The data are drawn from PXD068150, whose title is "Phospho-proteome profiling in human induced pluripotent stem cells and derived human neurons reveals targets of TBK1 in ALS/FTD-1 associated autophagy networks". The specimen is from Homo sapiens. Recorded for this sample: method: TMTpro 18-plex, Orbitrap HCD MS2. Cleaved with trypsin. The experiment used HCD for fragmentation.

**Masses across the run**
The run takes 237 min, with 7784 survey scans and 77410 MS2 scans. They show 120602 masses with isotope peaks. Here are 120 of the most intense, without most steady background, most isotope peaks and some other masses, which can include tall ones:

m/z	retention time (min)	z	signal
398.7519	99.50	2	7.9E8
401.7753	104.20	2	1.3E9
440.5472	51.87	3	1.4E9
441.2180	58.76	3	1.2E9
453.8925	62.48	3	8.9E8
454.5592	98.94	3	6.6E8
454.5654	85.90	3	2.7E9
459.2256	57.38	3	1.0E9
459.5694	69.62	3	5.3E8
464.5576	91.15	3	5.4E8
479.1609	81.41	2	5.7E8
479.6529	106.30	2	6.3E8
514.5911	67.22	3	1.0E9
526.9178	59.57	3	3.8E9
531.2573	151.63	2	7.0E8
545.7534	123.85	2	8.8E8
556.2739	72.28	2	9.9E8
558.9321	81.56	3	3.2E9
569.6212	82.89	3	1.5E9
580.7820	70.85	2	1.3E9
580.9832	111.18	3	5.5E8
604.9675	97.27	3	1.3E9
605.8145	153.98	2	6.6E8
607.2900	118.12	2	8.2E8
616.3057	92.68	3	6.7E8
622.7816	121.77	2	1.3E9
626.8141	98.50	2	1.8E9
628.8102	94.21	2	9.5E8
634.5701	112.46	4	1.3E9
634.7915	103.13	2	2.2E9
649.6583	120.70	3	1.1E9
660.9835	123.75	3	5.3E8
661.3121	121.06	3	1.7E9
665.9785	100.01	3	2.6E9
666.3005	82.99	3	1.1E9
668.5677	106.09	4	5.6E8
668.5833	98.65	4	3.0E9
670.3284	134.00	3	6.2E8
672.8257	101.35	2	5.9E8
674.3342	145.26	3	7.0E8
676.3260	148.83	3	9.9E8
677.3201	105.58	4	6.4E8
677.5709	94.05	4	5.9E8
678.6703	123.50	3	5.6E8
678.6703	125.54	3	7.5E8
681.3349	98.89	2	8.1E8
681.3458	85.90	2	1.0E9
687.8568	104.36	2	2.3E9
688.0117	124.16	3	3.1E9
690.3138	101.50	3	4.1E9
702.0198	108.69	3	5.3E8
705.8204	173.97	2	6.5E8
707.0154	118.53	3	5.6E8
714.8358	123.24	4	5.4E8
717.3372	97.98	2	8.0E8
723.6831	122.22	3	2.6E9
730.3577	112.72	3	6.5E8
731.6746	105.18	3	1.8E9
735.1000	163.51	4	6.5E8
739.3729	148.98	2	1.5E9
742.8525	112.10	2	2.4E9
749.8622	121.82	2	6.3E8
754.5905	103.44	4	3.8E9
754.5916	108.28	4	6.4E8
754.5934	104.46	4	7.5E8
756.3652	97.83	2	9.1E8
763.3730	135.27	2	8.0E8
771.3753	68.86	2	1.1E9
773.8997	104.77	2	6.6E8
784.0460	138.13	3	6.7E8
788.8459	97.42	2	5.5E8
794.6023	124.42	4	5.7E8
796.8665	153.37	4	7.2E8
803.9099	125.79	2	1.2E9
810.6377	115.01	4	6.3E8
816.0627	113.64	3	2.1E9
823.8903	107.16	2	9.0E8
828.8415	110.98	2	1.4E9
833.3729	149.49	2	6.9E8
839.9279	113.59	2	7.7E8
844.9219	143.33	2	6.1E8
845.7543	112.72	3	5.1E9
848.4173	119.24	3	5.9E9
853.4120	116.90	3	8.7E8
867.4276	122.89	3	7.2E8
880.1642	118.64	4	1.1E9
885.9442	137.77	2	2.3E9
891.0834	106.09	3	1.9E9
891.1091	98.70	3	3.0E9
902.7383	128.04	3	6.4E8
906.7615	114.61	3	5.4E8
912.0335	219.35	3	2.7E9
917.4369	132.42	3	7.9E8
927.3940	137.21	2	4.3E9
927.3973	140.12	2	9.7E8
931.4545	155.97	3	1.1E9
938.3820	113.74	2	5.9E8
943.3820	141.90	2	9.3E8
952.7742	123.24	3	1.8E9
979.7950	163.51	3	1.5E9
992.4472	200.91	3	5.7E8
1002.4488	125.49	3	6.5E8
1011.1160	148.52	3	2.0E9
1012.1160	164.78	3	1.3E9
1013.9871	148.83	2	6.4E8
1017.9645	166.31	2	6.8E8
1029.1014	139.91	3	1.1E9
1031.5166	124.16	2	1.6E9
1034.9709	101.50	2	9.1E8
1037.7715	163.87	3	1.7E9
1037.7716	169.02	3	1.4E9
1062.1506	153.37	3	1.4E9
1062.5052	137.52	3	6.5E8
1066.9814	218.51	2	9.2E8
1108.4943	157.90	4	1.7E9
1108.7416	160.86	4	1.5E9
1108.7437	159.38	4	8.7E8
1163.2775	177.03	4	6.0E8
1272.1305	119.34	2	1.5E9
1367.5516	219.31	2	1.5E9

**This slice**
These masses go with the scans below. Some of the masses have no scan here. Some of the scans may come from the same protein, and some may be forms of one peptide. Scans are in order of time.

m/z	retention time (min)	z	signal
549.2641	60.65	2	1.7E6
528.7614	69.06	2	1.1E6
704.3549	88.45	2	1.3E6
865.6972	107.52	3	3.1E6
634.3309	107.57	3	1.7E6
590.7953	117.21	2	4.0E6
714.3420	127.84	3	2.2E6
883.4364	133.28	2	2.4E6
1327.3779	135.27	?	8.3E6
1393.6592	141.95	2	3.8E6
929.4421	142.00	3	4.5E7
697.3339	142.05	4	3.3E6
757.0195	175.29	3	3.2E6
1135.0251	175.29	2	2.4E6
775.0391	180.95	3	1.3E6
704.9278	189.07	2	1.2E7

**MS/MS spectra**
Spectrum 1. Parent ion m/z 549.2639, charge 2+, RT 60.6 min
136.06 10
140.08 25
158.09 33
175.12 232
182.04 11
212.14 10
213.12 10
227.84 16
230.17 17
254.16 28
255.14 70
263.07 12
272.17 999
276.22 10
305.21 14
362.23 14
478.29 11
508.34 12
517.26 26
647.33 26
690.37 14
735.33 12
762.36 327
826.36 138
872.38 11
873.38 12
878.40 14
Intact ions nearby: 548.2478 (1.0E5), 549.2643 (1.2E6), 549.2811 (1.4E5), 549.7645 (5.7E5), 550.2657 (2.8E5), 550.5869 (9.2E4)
Possible sequences:
1. [+304.2071]-GM[+15.9949]SDDPR (fairly high)
From: SWI/SNF-related matrix-associated actin-dependent regulator of chromatin subfamily A member 4 (SMARCA4, P51532)
Ion assignments: y2 at 272.17 | b5-CH4SO at 762.36 | y1 at 175.12 | b5 at 826.36 | y2-NH3 at 255.14 | y1-NH3 at 158.09 | y2-H2O at 254.16 | parent-CH4SO^2 at 517.26 | b4-CH4SO at 647.33 | cleaved tag at 305.21 | b1 at 362.23

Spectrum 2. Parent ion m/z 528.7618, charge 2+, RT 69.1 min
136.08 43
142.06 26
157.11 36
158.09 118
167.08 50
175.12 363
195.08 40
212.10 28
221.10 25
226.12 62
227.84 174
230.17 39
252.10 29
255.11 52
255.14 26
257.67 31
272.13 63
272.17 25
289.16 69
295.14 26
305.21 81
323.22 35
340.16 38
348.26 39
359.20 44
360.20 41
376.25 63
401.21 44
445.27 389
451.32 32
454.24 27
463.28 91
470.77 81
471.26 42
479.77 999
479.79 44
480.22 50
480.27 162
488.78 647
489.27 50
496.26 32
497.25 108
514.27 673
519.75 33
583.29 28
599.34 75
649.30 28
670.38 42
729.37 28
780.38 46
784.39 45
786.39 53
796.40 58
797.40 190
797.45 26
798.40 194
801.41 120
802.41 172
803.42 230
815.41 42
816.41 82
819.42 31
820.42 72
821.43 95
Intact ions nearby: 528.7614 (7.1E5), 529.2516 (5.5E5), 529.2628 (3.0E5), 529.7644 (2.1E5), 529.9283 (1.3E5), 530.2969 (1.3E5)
Possible sequences:
1. [+304.2071]-AS[+79.9663]PGANR (high)
From: DnaJ homolog subfamily C member 30, mitochondrial (DNAJC30, Q96LL9)
Ion assignments: parent-H3PO4^2 at 479.77 | y5 at 514.27 | b2-H3PO4 at 445.27 | y1 at 175.12 | y1-NH3 at 158.09 | y5-NH3 at 497.25 | cleaved tag at 305.21 | b4-H3PO4 at 599.34 | y2 at 289.16 | b1 at 376.25 | y2-NH3 at 272.13 | internal-PGA at 226.12 | b5-H3PO4 at 670.38 | y3 at 360.20 | a1 at 348.26 | internal-PGAN at 340.16 | y1-H2O at 157.11 | parent-H2O^2 at 519.75 | y6-H3PO4 at 583.29

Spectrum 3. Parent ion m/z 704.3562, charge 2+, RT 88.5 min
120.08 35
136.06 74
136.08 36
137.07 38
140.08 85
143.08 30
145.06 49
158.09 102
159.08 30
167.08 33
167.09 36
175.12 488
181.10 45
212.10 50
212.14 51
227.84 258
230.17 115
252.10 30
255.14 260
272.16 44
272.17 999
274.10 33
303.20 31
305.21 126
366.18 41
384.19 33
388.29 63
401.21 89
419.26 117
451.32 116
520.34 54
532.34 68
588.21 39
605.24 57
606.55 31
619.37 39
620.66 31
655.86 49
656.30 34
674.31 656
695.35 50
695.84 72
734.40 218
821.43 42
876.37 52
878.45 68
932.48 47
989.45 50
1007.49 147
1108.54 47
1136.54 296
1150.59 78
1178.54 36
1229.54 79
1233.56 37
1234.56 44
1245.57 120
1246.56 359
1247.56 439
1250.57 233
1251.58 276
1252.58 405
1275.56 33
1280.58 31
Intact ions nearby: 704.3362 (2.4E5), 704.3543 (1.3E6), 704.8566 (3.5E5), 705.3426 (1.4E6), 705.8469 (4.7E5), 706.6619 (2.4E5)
Possible sequences:
1. [+304.2071]-NLSDSGEEPR (high)
From: Ran-binding protein 3 (RANBP3, Q9H6Z4)
Ion assignments: y2 at 272.17 | y6 at 674.31 | y1 at 175.12 | b8 at 1136.54 | y2-NH3 at 255.14 | b4 at 734.40 | b7 at 1007.49 | cleaved tag at 305.21 | b1 at 419.26 | y1-NH3 at 158.09 | y3 at 401.21 | parent-NH3^2 at 695.84 | b2 at 532.34 | b6 at 878.45 | y8 at 876.37 | parent-H2O^2 at 695.35 | y9 at 989.45 | internal-SG at 145.06 | a8 at 1108.54 | b5 at 821.43 | b3 at 619.37 | y6-H2O at 656.30 | internal-SGE at 274.10 | y3-NH3 at 384.19

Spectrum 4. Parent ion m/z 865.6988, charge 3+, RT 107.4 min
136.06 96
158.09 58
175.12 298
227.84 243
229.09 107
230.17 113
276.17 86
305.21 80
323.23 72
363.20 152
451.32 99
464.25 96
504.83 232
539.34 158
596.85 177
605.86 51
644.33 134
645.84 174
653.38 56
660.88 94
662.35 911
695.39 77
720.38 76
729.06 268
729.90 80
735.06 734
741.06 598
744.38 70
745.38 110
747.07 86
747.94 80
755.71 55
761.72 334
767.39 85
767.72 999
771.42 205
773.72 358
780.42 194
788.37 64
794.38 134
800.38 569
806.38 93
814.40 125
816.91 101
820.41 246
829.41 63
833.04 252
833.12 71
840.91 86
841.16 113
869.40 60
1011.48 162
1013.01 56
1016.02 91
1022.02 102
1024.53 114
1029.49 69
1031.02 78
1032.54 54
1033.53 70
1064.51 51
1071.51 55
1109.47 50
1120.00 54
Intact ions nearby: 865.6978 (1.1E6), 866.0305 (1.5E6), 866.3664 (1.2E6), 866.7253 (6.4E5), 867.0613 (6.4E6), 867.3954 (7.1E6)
Possible sequences:
1. [+304.2071]-K[+304.2071]RDS[+79.9663]DAGS[+79.9663]S[+79.9663]T[+79.9663]PTTSTR (high)
From: SWI/SNF-related matrix-associated actin-dependent regulator of chromatin subfamily A member 4 (SMARCA4, P51532)
Ion assignments: y6 at 662.35 | y1 at 175.12 | parent-H3PO4^3 at 833.04 | b3^2 at 504.83 | b5-H3PO4^2 at 596.85 | b5^2 at 645.84 | b4-H3PO4^2 at 539.34 | y3 at 363.20 | y6-H2O at 644.33 | y7-H3PO4 at 745.38 | y4 at 464.25 | b7-H3PO4^2 at 660.88 | y2 at 276.17 | cleaved tag at 305.21 | b8-H3PO4^2 at 744.38 | y1-NH3 at 158.09

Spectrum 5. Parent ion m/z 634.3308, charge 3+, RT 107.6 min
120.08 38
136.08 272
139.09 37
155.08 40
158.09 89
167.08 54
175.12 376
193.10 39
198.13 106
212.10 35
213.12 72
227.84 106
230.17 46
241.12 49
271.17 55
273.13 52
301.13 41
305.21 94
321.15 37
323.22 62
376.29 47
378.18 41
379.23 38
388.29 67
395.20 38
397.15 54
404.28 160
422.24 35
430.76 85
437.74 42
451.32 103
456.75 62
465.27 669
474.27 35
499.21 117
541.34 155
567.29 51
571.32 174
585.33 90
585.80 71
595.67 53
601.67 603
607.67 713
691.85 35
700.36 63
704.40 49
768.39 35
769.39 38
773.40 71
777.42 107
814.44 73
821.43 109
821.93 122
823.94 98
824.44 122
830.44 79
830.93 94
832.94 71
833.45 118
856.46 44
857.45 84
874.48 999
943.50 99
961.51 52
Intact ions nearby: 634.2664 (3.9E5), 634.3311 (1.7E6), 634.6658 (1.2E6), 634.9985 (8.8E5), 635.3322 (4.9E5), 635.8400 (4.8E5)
Possible sequences:
1. [+304.2071]-VHYRS[+79.9663]PPLATGYR (high)
From: Probable RNA-binding protein 23 (RBM23, Q86U06)
Ion assignments: y8 at 874.48 | b5-H3PO4^2 at 465.27 | parent-H3PO4^3 at 601.67 | y1 at 175.12 | Y immonium at 136.08 | b1 at 404.28 | b2 at 541.34 | y7 at 777.42 | y9-H3PO4 at 943.50 | cleaved tag at 305.21 | y1-NH3 at 158.09 | b4^2 at 430.76 | y8-NH3 at 857.45 | b11-H2O^2 at 773.40 | y12-H3PO4^2 at 700.36 | b2^2 at 271.17 | internal-HY-CO at 273.13 | y5 at 567.29 | b3 at 704.40 | a1 at 376.29 | y8-H2O at 856.46 | y8^2 at 437.74 | y3-NH3 at 378.18 | internal-HY at 301.13 | internal-PPLA at 379.23 | y3 at 395.20 | y2-NH3 at 321.15 | b4-NH3^2 at 422.24

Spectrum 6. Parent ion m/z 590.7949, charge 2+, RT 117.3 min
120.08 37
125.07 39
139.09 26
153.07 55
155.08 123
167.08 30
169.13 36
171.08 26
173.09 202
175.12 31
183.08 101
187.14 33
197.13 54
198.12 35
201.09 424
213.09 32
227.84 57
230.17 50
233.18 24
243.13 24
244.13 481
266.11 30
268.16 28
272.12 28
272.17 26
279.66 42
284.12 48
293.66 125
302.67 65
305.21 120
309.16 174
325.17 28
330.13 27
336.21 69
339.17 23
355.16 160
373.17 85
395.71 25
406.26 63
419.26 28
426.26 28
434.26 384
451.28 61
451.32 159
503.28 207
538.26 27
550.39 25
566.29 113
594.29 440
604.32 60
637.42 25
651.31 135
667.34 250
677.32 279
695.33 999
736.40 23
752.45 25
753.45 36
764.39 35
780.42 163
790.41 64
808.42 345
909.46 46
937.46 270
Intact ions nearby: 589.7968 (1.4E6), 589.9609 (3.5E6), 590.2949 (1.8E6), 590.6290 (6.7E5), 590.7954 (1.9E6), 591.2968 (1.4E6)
Possible sequences:
1. [+304.2071]-EC[+57.0215]TIEAT[-18.0106]A (fairly high)
From: CCHC-type zinc finger nucleic acid binding protein (CNBP, P62633)
Ion assignments: b3 at 695.33 | y3 at 244.13 | b2 at 594.29 | internal-EA at 201.09 | b1 at 434.26 | b4 at 808.42 | b3-H2O at 677.32 | b5 at 937.46 | a3 at 667.34 | y2 at 173.09 | a4 at 780.42 | y4-H2O at 355.16 | y2-H2O at 155.08 | cleaved tag at 305.21 | a2 at 566.29 | internal-EA-H2O at 183.08 | y4 at 373.17 | b4-H2O at 790.41 | a1 at 406.26 | internal-EAT[-18.0106] at 284.12 | a5 at 909.46 | internal-EAT[-18.0106]-H2O at 266.11 | internal-IE at 243.13

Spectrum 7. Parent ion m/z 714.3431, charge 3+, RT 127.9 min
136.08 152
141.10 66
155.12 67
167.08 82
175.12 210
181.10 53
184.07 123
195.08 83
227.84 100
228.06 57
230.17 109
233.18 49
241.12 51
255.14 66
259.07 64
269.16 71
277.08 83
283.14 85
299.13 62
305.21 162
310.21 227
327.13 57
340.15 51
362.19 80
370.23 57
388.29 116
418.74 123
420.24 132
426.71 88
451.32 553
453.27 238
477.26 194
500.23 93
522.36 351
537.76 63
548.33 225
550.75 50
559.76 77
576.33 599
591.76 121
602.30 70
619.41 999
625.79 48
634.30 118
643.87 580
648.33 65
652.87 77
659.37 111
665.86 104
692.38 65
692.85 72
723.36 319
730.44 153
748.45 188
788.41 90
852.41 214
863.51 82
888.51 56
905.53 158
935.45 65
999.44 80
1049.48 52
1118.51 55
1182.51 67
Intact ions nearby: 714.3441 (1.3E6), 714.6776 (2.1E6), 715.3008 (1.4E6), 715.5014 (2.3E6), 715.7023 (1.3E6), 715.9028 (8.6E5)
Possible sequences:
1. [+304.2071]-DGVM[+15.9949]EM[+15.9949]NS[+79.9663]IEPAK[+304.2071] (high)
From: Solute carrier family 2, facilitated glucose transporter member 3 (SLC2A3, P11169)
Ion assignments: y3 at 619.41 | b3 at 576.33 | y1 at 451.32 | y2 at 522.36 | b4 at 723.36 | y3^2 at 310.21 | a3 at 548.33 | b5 at 852.41 | b2 at 477.26 | y4 at 748.45 | cleaved tag at 305.21 | y4-H2O at 730.44 | b1 at 420.24 | b4-CH4SO at 659.37 | b5-CH4SO at 788.41 | internal-M[+15.9949]E at 277.08 | b6 at 999.44 | b8-H3PO4 at 1182.51 | b6-CH4SO at 935.45 | internal-M[+15.9949]E-H2O at 259.07 | b7-CH4SO at 1049.48

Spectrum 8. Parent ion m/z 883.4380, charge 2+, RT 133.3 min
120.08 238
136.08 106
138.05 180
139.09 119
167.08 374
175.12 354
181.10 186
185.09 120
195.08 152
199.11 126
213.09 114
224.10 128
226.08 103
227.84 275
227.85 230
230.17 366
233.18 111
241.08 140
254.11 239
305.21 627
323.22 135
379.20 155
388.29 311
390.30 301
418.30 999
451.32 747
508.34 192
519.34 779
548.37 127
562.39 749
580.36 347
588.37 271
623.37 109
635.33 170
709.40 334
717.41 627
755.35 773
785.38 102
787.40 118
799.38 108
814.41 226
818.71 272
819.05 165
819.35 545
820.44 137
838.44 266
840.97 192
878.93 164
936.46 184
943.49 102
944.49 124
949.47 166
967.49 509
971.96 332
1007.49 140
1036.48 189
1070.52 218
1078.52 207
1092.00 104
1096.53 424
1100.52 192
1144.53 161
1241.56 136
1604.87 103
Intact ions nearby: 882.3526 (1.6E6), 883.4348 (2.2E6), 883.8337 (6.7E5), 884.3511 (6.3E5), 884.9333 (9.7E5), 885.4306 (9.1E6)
Possible sequences:
1. [+304.2071]-LTC[+47.9847]EEEEEK[+304.2071] (fairly high)
From: SWI/SNF-related matrix-associated actin-dependent regulator of chromatin subfamily A member 4 (SMARCA4, P51532) (or a close relative)
Ion assignments: b1 at 418.30 | b2 at 519.34 | y1 at 451.32 | cleaved tag at 305.21 | y5 at 967.49 | y6 at 1096.53 | y2 at 580.36 | y3 at 709.40 | a1 at 390.30 | y4 at 838.44 | y6-H2O at 1078.52 | y5-H2O at 949.47 | y4-H2O at 820.44 | b4 at 799.38

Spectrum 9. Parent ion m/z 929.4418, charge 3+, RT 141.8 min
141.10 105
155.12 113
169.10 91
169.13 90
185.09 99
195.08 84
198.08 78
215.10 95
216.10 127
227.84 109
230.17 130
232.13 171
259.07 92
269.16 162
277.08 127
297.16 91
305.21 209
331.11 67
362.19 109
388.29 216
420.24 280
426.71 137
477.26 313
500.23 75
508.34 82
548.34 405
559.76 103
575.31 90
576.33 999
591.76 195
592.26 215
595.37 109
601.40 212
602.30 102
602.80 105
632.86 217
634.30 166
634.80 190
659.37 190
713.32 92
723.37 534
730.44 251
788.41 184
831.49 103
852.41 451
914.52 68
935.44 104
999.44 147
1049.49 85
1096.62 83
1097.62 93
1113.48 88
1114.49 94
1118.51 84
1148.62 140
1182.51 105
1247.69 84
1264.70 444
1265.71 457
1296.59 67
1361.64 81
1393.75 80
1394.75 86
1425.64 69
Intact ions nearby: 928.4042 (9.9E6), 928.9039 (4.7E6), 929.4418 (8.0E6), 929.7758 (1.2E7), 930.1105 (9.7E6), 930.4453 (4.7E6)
Compared with scan 7, the neutral mass is about 645.30 Da heavier. The peaks in common include that scan's b1, b2, b3, b4, b5 and b6. Shifted by that mass, divided by the ion's charge: that scan's y1 to 1096.62 (y7 here), y3 to 1264.70 (y9 here), y3^2 to 632.86 (y9^2 here), y4 to 1393.75 (y10 here).
Possible sequences:
1. [+304.2071]-DGVM[+15.9949]EM[+15.9949]NS[+79.9663]IEPAK[+304.2071]ETTTNV (high)
From: Solute carrier family 2, facilitated glucose transporter member 3 (SLC2A3, P11169)
Ion assignments: b3 at 576.33 | b4 at 723.37 | y9+i at 1265.71 | b5 at 852.41 | y9 at 1264.70 | a3 at 548.34 | b2 at 477.26 | b1 at 420.24 | internal-EPAK[+304.2071] at 730.44 | y9^2 at 632.86 | internal-PAK[+304.2071] at 601.40 | cleaved tag at 305.21 | b4-CH4SO at 659.37 | b5-CH4SO at 788.41 | y2 at 232.13 | b6 at 999.44 | internal-M[+15.9949]E at 277.08 | internal-TN at 216.10 | b8-H3PO4 at 1182.51 | internal-PA-CO at 141.10 | b6-CH4SO at 935.44 | internal-PAK[+304.2071]ET at 831.49 | y2-NH3 at 215.10 | b7+i at 1114.49 | y7+i at 1097.62 | internal-M[+15.9949]E-H2O at 259.07 | internal-PA at 169.10 | b7 at 1113.48 | y10+i at 1394.75 | b7-CH4SO at 1049.49 | y9-NH3 at 1247.69 | y7 at 1096.62 | y10 at 1393.75

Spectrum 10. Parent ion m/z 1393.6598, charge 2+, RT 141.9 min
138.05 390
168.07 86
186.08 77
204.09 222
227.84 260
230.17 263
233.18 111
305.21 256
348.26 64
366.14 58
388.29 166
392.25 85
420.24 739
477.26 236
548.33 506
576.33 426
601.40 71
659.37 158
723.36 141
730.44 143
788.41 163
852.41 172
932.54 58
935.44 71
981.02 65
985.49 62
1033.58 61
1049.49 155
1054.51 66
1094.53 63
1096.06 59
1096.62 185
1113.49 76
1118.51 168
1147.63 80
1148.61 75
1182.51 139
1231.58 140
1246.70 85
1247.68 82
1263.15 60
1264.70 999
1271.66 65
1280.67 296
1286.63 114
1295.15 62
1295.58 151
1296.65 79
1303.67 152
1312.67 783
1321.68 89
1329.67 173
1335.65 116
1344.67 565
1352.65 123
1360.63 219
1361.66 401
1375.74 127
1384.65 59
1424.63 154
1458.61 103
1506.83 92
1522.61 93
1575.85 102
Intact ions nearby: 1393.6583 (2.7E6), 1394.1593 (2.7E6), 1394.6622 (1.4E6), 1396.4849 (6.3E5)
The same neutral mass as scan 9, at another charge and at about the same time. Shared peaks include that scan's b1, b2, b3, b4, b5, b7, y7 and y9.
Possible sequences:
1. [+304.2071]-DGVM[+15.9949]EM[+15.9949]NS[+79.9663]IEPAK[+304.2071]ETTTNV (high)
From: Solute carrier family 2, facilitated glucose transporter member 3 (SLC2A3, P11169)
Ion assignments: y9 at 1264.70 | b1 at 420.24 | parent-H3PO4^2 at 1344.67 | a3 at 548.33 | b3 at 576.33 | parent-CH4SO^2 at 1361.66 | cleaved tag at 305.21 | b2 at 477.26 | y7 at 1096.62 | b5 at 852.41 | b5-CH4SO at 788.41 | b4-CH4SO at 659.37 | b7-CH4SO at 1049.49 | b10-H3PO4 at 1424.63 | b9-H3PO4 at 1295.58 | internal-EPAK[+304.2071] at 730.44 | b4 at 723.36 | b8-H3PO4 at 1182.51 | y10-H2O at 1375.74 | b10-CH4SO at 1458.61 | y12-H3PO4 at 1575.85 | b10 at 1522.61 | y11 at 1506.83 | y9-H2O at 1246.70 | a1 at 392.25 | y9-NH3 at 1247.68 | b7 at 1113.49 | internal-PAK[+304.2071] at 601.40 | b6-CH4SO at 935.44 | parent-H2O^2 at 1384.65 | internal-PAK[+304.2071]ETT at 932.54

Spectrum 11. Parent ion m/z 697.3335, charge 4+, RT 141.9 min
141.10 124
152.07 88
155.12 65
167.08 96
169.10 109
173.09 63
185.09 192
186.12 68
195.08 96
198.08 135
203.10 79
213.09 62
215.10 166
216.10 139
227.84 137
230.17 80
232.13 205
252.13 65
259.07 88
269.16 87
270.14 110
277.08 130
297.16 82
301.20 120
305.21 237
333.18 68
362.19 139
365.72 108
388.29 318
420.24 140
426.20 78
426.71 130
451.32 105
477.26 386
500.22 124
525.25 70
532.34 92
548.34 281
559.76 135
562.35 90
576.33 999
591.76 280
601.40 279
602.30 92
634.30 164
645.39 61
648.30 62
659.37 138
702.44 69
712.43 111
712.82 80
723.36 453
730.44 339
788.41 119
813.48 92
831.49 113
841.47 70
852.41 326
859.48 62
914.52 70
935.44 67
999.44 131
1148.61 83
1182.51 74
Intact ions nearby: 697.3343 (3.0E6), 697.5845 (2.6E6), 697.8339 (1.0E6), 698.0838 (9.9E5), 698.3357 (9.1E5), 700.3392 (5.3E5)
The same neutral mass as scan 10, at another charge and at about the same time. Recurring here: that scan's b1, b2, b3, b4 and b5.
Possible sequences:
1. [+304.2071]-DGVM[+15.9949]EM[+15.9949]NS[+79.9663]IEPAK[+304.2071]ETTTNV (high)
From: Solute carrier family 2, facilitated glucose transporter member 3 (SLC2A3, P11169)
Ion assignments: b3 at 576.33 | b4 at 723.36 | b2 at 477.26 | internal-EPAK[+304.2071] at 730.44 | b5 at 852.41 | a3 at 548.34 | internal-PAK[+304.2071] at 601.40 | cleaved tag at 305.21 | y2 at 232.13 | y2-NH3 at 215.10 | b1 at 420.24 | b4-CH4SO at 659.37 | b6 at 999.44 | b5-CH4SO at 788.41 | internal-PAK[+304.2071]ET at 831.49 | b8-H3PO4 at 1182.51 | y3 at 333.18 | b6-CH4SO at 935.44

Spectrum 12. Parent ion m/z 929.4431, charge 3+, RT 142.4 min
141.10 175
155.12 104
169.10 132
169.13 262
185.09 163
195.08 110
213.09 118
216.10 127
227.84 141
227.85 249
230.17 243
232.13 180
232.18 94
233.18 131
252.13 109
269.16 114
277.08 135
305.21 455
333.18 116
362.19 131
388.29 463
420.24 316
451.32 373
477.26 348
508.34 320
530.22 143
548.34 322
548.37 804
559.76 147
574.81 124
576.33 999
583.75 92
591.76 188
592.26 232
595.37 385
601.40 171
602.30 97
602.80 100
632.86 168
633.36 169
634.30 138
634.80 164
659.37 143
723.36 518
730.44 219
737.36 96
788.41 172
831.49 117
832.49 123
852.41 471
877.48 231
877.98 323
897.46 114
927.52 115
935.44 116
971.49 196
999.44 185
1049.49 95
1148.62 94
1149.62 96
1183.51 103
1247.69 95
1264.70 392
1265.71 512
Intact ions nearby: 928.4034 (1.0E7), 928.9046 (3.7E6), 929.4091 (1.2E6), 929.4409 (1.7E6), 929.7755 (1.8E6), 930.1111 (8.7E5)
The same neutral mass as scan 10, in a different charge state. Shared peaks include scan 10's b1, b2, b3, b4, b5 and y9.
Possible sequences:
1. [+304.2071]-DGVM[+15.9949]EM[+15.9949]NS[+79.9663]IEPAK[+304.2071]ETTTNV (high)
From: Solute carrier family 2, facilitated glucose transporter member 3 (SLC2A3, P11169)
Ion assignments: b3 at 576.33 | b4 at 723.36 | y9+i at 1265.71 | b5 at 852.41 | cleaved tag at 305.21 | y9 at 1264.70 | b2 at 477.26 | a3 at 548.34 | b1 at 420.24 | internal-EPAK[+304.2071] at 730.44 | b6 at 999.44 | y2 at 232.13 | b5-CH4SO at 788.41 | internal-PAK[+304.2071] at 601.40 | y9^2+i at 633.36 | y9^2 at 632.86 | b4-CH4SO at 659.37 | internal-PAK[+304.2071]ET+i at 832.49 | internal-PAK[+304.2071]ET at 831.49 | y3 at 333.18 | b6-CH4SO at 935.44 | y9-NH3 at 1247.69 | b7-CH4SO at 1049.49

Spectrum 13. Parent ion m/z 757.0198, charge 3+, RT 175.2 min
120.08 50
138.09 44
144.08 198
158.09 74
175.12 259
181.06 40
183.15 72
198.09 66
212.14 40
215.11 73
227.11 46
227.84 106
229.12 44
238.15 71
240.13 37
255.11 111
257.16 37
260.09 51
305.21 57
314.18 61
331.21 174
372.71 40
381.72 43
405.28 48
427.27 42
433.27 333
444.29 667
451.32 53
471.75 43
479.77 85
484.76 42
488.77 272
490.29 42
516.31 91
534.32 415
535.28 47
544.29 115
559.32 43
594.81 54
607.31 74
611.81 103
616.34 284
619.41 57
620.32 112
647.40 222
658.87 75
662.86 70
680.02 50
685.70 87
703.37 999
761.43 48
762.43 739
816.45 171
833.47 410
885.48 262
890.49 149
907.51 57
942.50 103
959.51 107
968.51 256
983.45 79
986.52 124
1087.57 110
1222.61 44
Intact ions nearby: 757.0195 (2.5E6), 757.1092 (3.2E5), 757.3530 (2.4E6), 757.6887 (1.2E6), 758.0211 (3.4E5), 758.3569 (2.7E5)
Possible sequences:
1. [+304.2071]-QTLDAGS[+79.9663]QTS[+79.9663]ISGDIGVR (high)
From: Protein WWC2 (WWC2, Q6AWC2)
Ion assignments: y7 at 703.37 | b4 at 762.43 | y4 at 444.29 | b2 at 534.32 | b5 at 833.47 | b1 at 433.27 | y6 at 616.34 | y9-H3PO4 at 885.48 | y1 at 175.12 | b3 at 647.40 | y3 at 331.21 | y8 at 816.45 | b6 at 890.49 | y10-H3PO4 at 986.52 | b8-H3PO4 at 1087.57 | b7-H3PO4 at 959.51 | b2-H2O at 516.31 | y9 at 983.45 | y1-NH3 at 158.09 | y3-NH3 at 314.18 | cleaved tag at 305.21 | a3 at 619.41 | internal-SGD at 260.09 | a1 at 405.28 | internal-LD at 229.12 | y5 at 559.32 | y4-NH3 at 427.27 | y2-NH3 at 257.16

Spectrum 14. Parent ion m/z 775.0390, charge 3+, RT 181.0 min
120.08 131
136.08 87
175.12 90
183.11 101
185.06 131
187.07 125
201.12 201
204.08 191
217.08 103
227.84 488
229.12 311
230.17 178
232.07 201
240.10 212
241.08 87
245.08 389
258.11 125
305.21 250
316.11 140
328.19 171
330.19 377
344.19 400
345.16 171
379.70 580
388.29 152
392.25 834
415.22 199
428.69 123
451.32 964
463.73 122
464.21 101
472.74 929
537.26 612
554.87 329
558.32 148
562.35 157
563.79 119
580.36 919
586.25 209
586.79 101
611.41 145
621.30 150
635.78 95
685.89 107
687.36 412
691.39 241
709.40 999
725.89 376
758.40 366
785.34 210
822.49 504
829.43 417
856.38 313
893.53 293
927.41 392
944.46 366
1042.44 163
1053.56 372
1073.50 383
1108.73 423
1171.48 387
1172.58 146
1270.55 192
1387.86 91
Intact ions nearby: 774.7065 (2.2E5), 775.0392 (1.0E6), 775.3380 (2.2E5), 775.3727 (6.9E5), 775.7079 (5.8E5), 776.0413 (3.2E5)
Possible sequences:
1. [+304.2071]-SPS[+79.9663]EAADEVC[+57.0215]ALEEK[+304.2071] (fairly high)
2. [+304.2071]-S[+79.9663]PSEAADEVC[+57.0215]ALEEK[+304.2071] (very low)
From: Ran-binding protein 3 (RANBP3, Q9H6Z4)
Ion assignments (first sequence): y3 at 709.40 | y1 at 451.32 | y2 at 580.36 | b1 at 392.25 | y4 at 822.49 | b6-H3PO4 at 829.43 | b4-H3PO4 at 687.36 | b6 at 927.41 | internal-DE at 245.08 | b8 at 1171.48 | b8-H3PO4 at 1073.50 | y6 at 1053.56 | b7-H3PO4 at 944.46 | b5-H3PO4 at 758.40 | b5 at 856.38 | internal-EV at 229.12 | y5 at 893.53 | cleaved tag at 305.21 | y3-H2O at 691.39 | b4 at 785.34 | internal-EV-CO at 201.12 | internal-C[+57.0215]A at 232.07 | b9 at 1270.55 | internal-C[+57.0215]A-CO at 204.08 | internal-C[+57.0215]AL at 345.16 | b7 at 1042.44 | y2-H2O at 562.35 | b3-H3PO4 at 558.32 | b9-H3PO4 at 1172.58 | internal-ADE at 316.11 | internal-AD at 187.07 | internal-AAD at 258.11 | internal-DE-CO at 217.08

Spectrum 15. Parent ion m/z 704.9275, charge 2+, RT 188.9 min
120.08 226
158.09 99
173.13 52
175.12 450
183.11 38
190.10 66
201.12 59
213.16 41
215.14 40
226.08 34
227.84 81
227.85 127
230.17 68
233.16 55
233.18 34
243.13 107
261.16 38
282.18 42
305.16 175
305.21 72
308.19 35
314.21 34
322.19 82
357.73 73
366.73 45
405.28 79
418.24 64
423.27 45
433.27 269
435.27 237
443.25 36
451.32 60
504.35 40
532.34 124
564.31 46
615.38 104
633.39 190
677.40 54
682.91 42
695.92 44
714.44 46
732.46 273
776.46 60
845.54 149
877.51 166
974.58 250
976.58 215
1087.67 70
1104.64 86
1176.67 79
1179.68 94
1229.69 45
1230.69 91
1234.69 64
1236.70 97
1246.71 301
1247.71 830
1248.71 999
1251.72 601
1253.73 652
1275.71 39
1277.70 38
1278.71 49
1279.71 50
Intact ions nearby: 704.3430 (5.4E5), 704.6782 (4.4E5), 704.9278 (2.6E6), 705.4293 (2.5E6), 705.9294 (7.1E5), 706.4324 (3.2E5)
Possible sequences:
1. [+304.2071]-QVTVLELFR (high)
From: Solute carrier family 2, facilitated glucose transporter member 3 (SLC2A3, P11169) (or a close relative)
Ion assignments: y1 at 175.12 | b4 at 732.46 | b1 at 433.27 | b6 at 974.58 | y3 at 435.27 | F immonium at 120.08 | y8 at 976.58 | b3 at 633.39 | y2-NH3 at 305.16 | y7 at 877.51 | b5 at 845.54 | b2 at 532.34 | b3-H2O at 615.38 | y1-NH3 at 158.09 | y2 at 322.19 | a1 at 405.28 | cleaved tag at 305.21 | b7 at 1087.67 | y3-NH3 at 418.24 | y6 at 776.46 | y5 at 677.40 | y4 at 564.31 | b4-H2O at 714.44 | parent-H2O^2 at 695.92 | a2 at 504.35 | internal-TVLE at 443.25 | internal-TVL at 314.21

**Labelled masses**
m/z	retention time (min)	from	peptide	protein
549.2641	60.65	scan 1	[+304.2071]-GM[+15.9949]SDDPR	SMARCA4
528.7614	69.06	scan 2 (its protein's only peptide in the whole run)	[+304.2071]-AS[+79.9663]PGANR	DNAJC30 (rests on one peptide)
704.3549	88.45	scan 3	[+304.2071]-NLSDSGEEPR	RANBP3
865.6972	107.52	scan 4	[+304.2071]-K[+304.2071]RDS[+79.9663]DAGS[+79.9663]S[+79.9663]T[+79.9663]PTTSTR	SMARCA4
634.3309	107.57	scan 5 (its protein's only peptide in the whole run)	[+304.2071]-VHYRS[+79.9663]PPLATGYR	RBM23 (rests on one peptide)
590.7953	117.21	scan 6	[+304.2071]-EC[+57.0215]TIEAT[-18.0106]A	CNBP
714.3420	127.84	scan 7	[+304.2071]-DGVM[+15.9949]EM[+15.9949]NS[+79.9663]IEPAK[+304.2071]	SLC2A3
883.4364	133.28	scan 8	[+304.2071]-LTC[+47.9847]EEEEEK[+304.2071]	SMARCA4 (or a close relative)
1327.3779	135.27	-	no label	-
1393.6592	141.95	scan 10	[+304.2071]-DGVM[+15.9949]EM[+15.9949]NS[+79.9663]IEPAK[+304.2071]ETTTNV	SLC2A3
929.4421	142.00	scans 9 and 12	[+304.2071]-DGVM[+15.9949]EM[+15.9949]NS[+79.9663]IEPAK[+304.2071]ETTTNV	SLC2A3
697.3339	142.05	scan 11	[+304.2071]-DGVM[+15.9949]EM[+15.9949]NS[+79.9663]IEPAK[+304.2071]ETTTNV	SLC2A3
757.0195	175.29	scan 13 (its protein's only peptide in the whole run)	[+304.2071]-QTLDAGS[+79.9663]QTS[+79.9663]ISGDIGVR	WWC2 (rests on one peptide)
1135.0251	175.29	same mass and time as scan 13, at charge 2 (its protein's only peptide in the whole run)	[+304.2071]-QTLDAGS[+79.9663]QTS[+79.9663]ISGDIGVR	WWC2 (rests on one peptide)
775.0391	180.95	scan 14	[+304.2071]-SPS[+79.9663]EAADEVC[+57.0215]ALEEK[+304.2071] (site uncertain)	RANBP3
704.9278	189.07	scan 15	[+304.2071]-QVTVLELFR	SLC2A3 (or a close relative)

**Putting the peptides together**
- Scans 1, 4 and 8: 3 peptides of SWI/SNF-related matrix-associated actin-dependent regulator of chromatin subfamily A member 4 (SMARCA4, P51532). These scans cover residues 83-89, 1357-1365 and 1414-1429 of its 1647 residues. 1 of the peptides could also come from a close relative.
- Scans 3 and 14: 2 peptides of Ran-binding protein 3 (RANBP3, Q9H6Z4). These scans cover residues 33-42 and 219-233 of its 567 residues.
- Scans 7, 9, 10, 11, 12 and 15: 3 peptides of Solute carrier family 2, facilitated glucose transporter member 3 (SLC2A3, P11169). These scans cover residues 254-262 and 478-496 of its 496 residues. 1 of the peptides could also come from a close relative.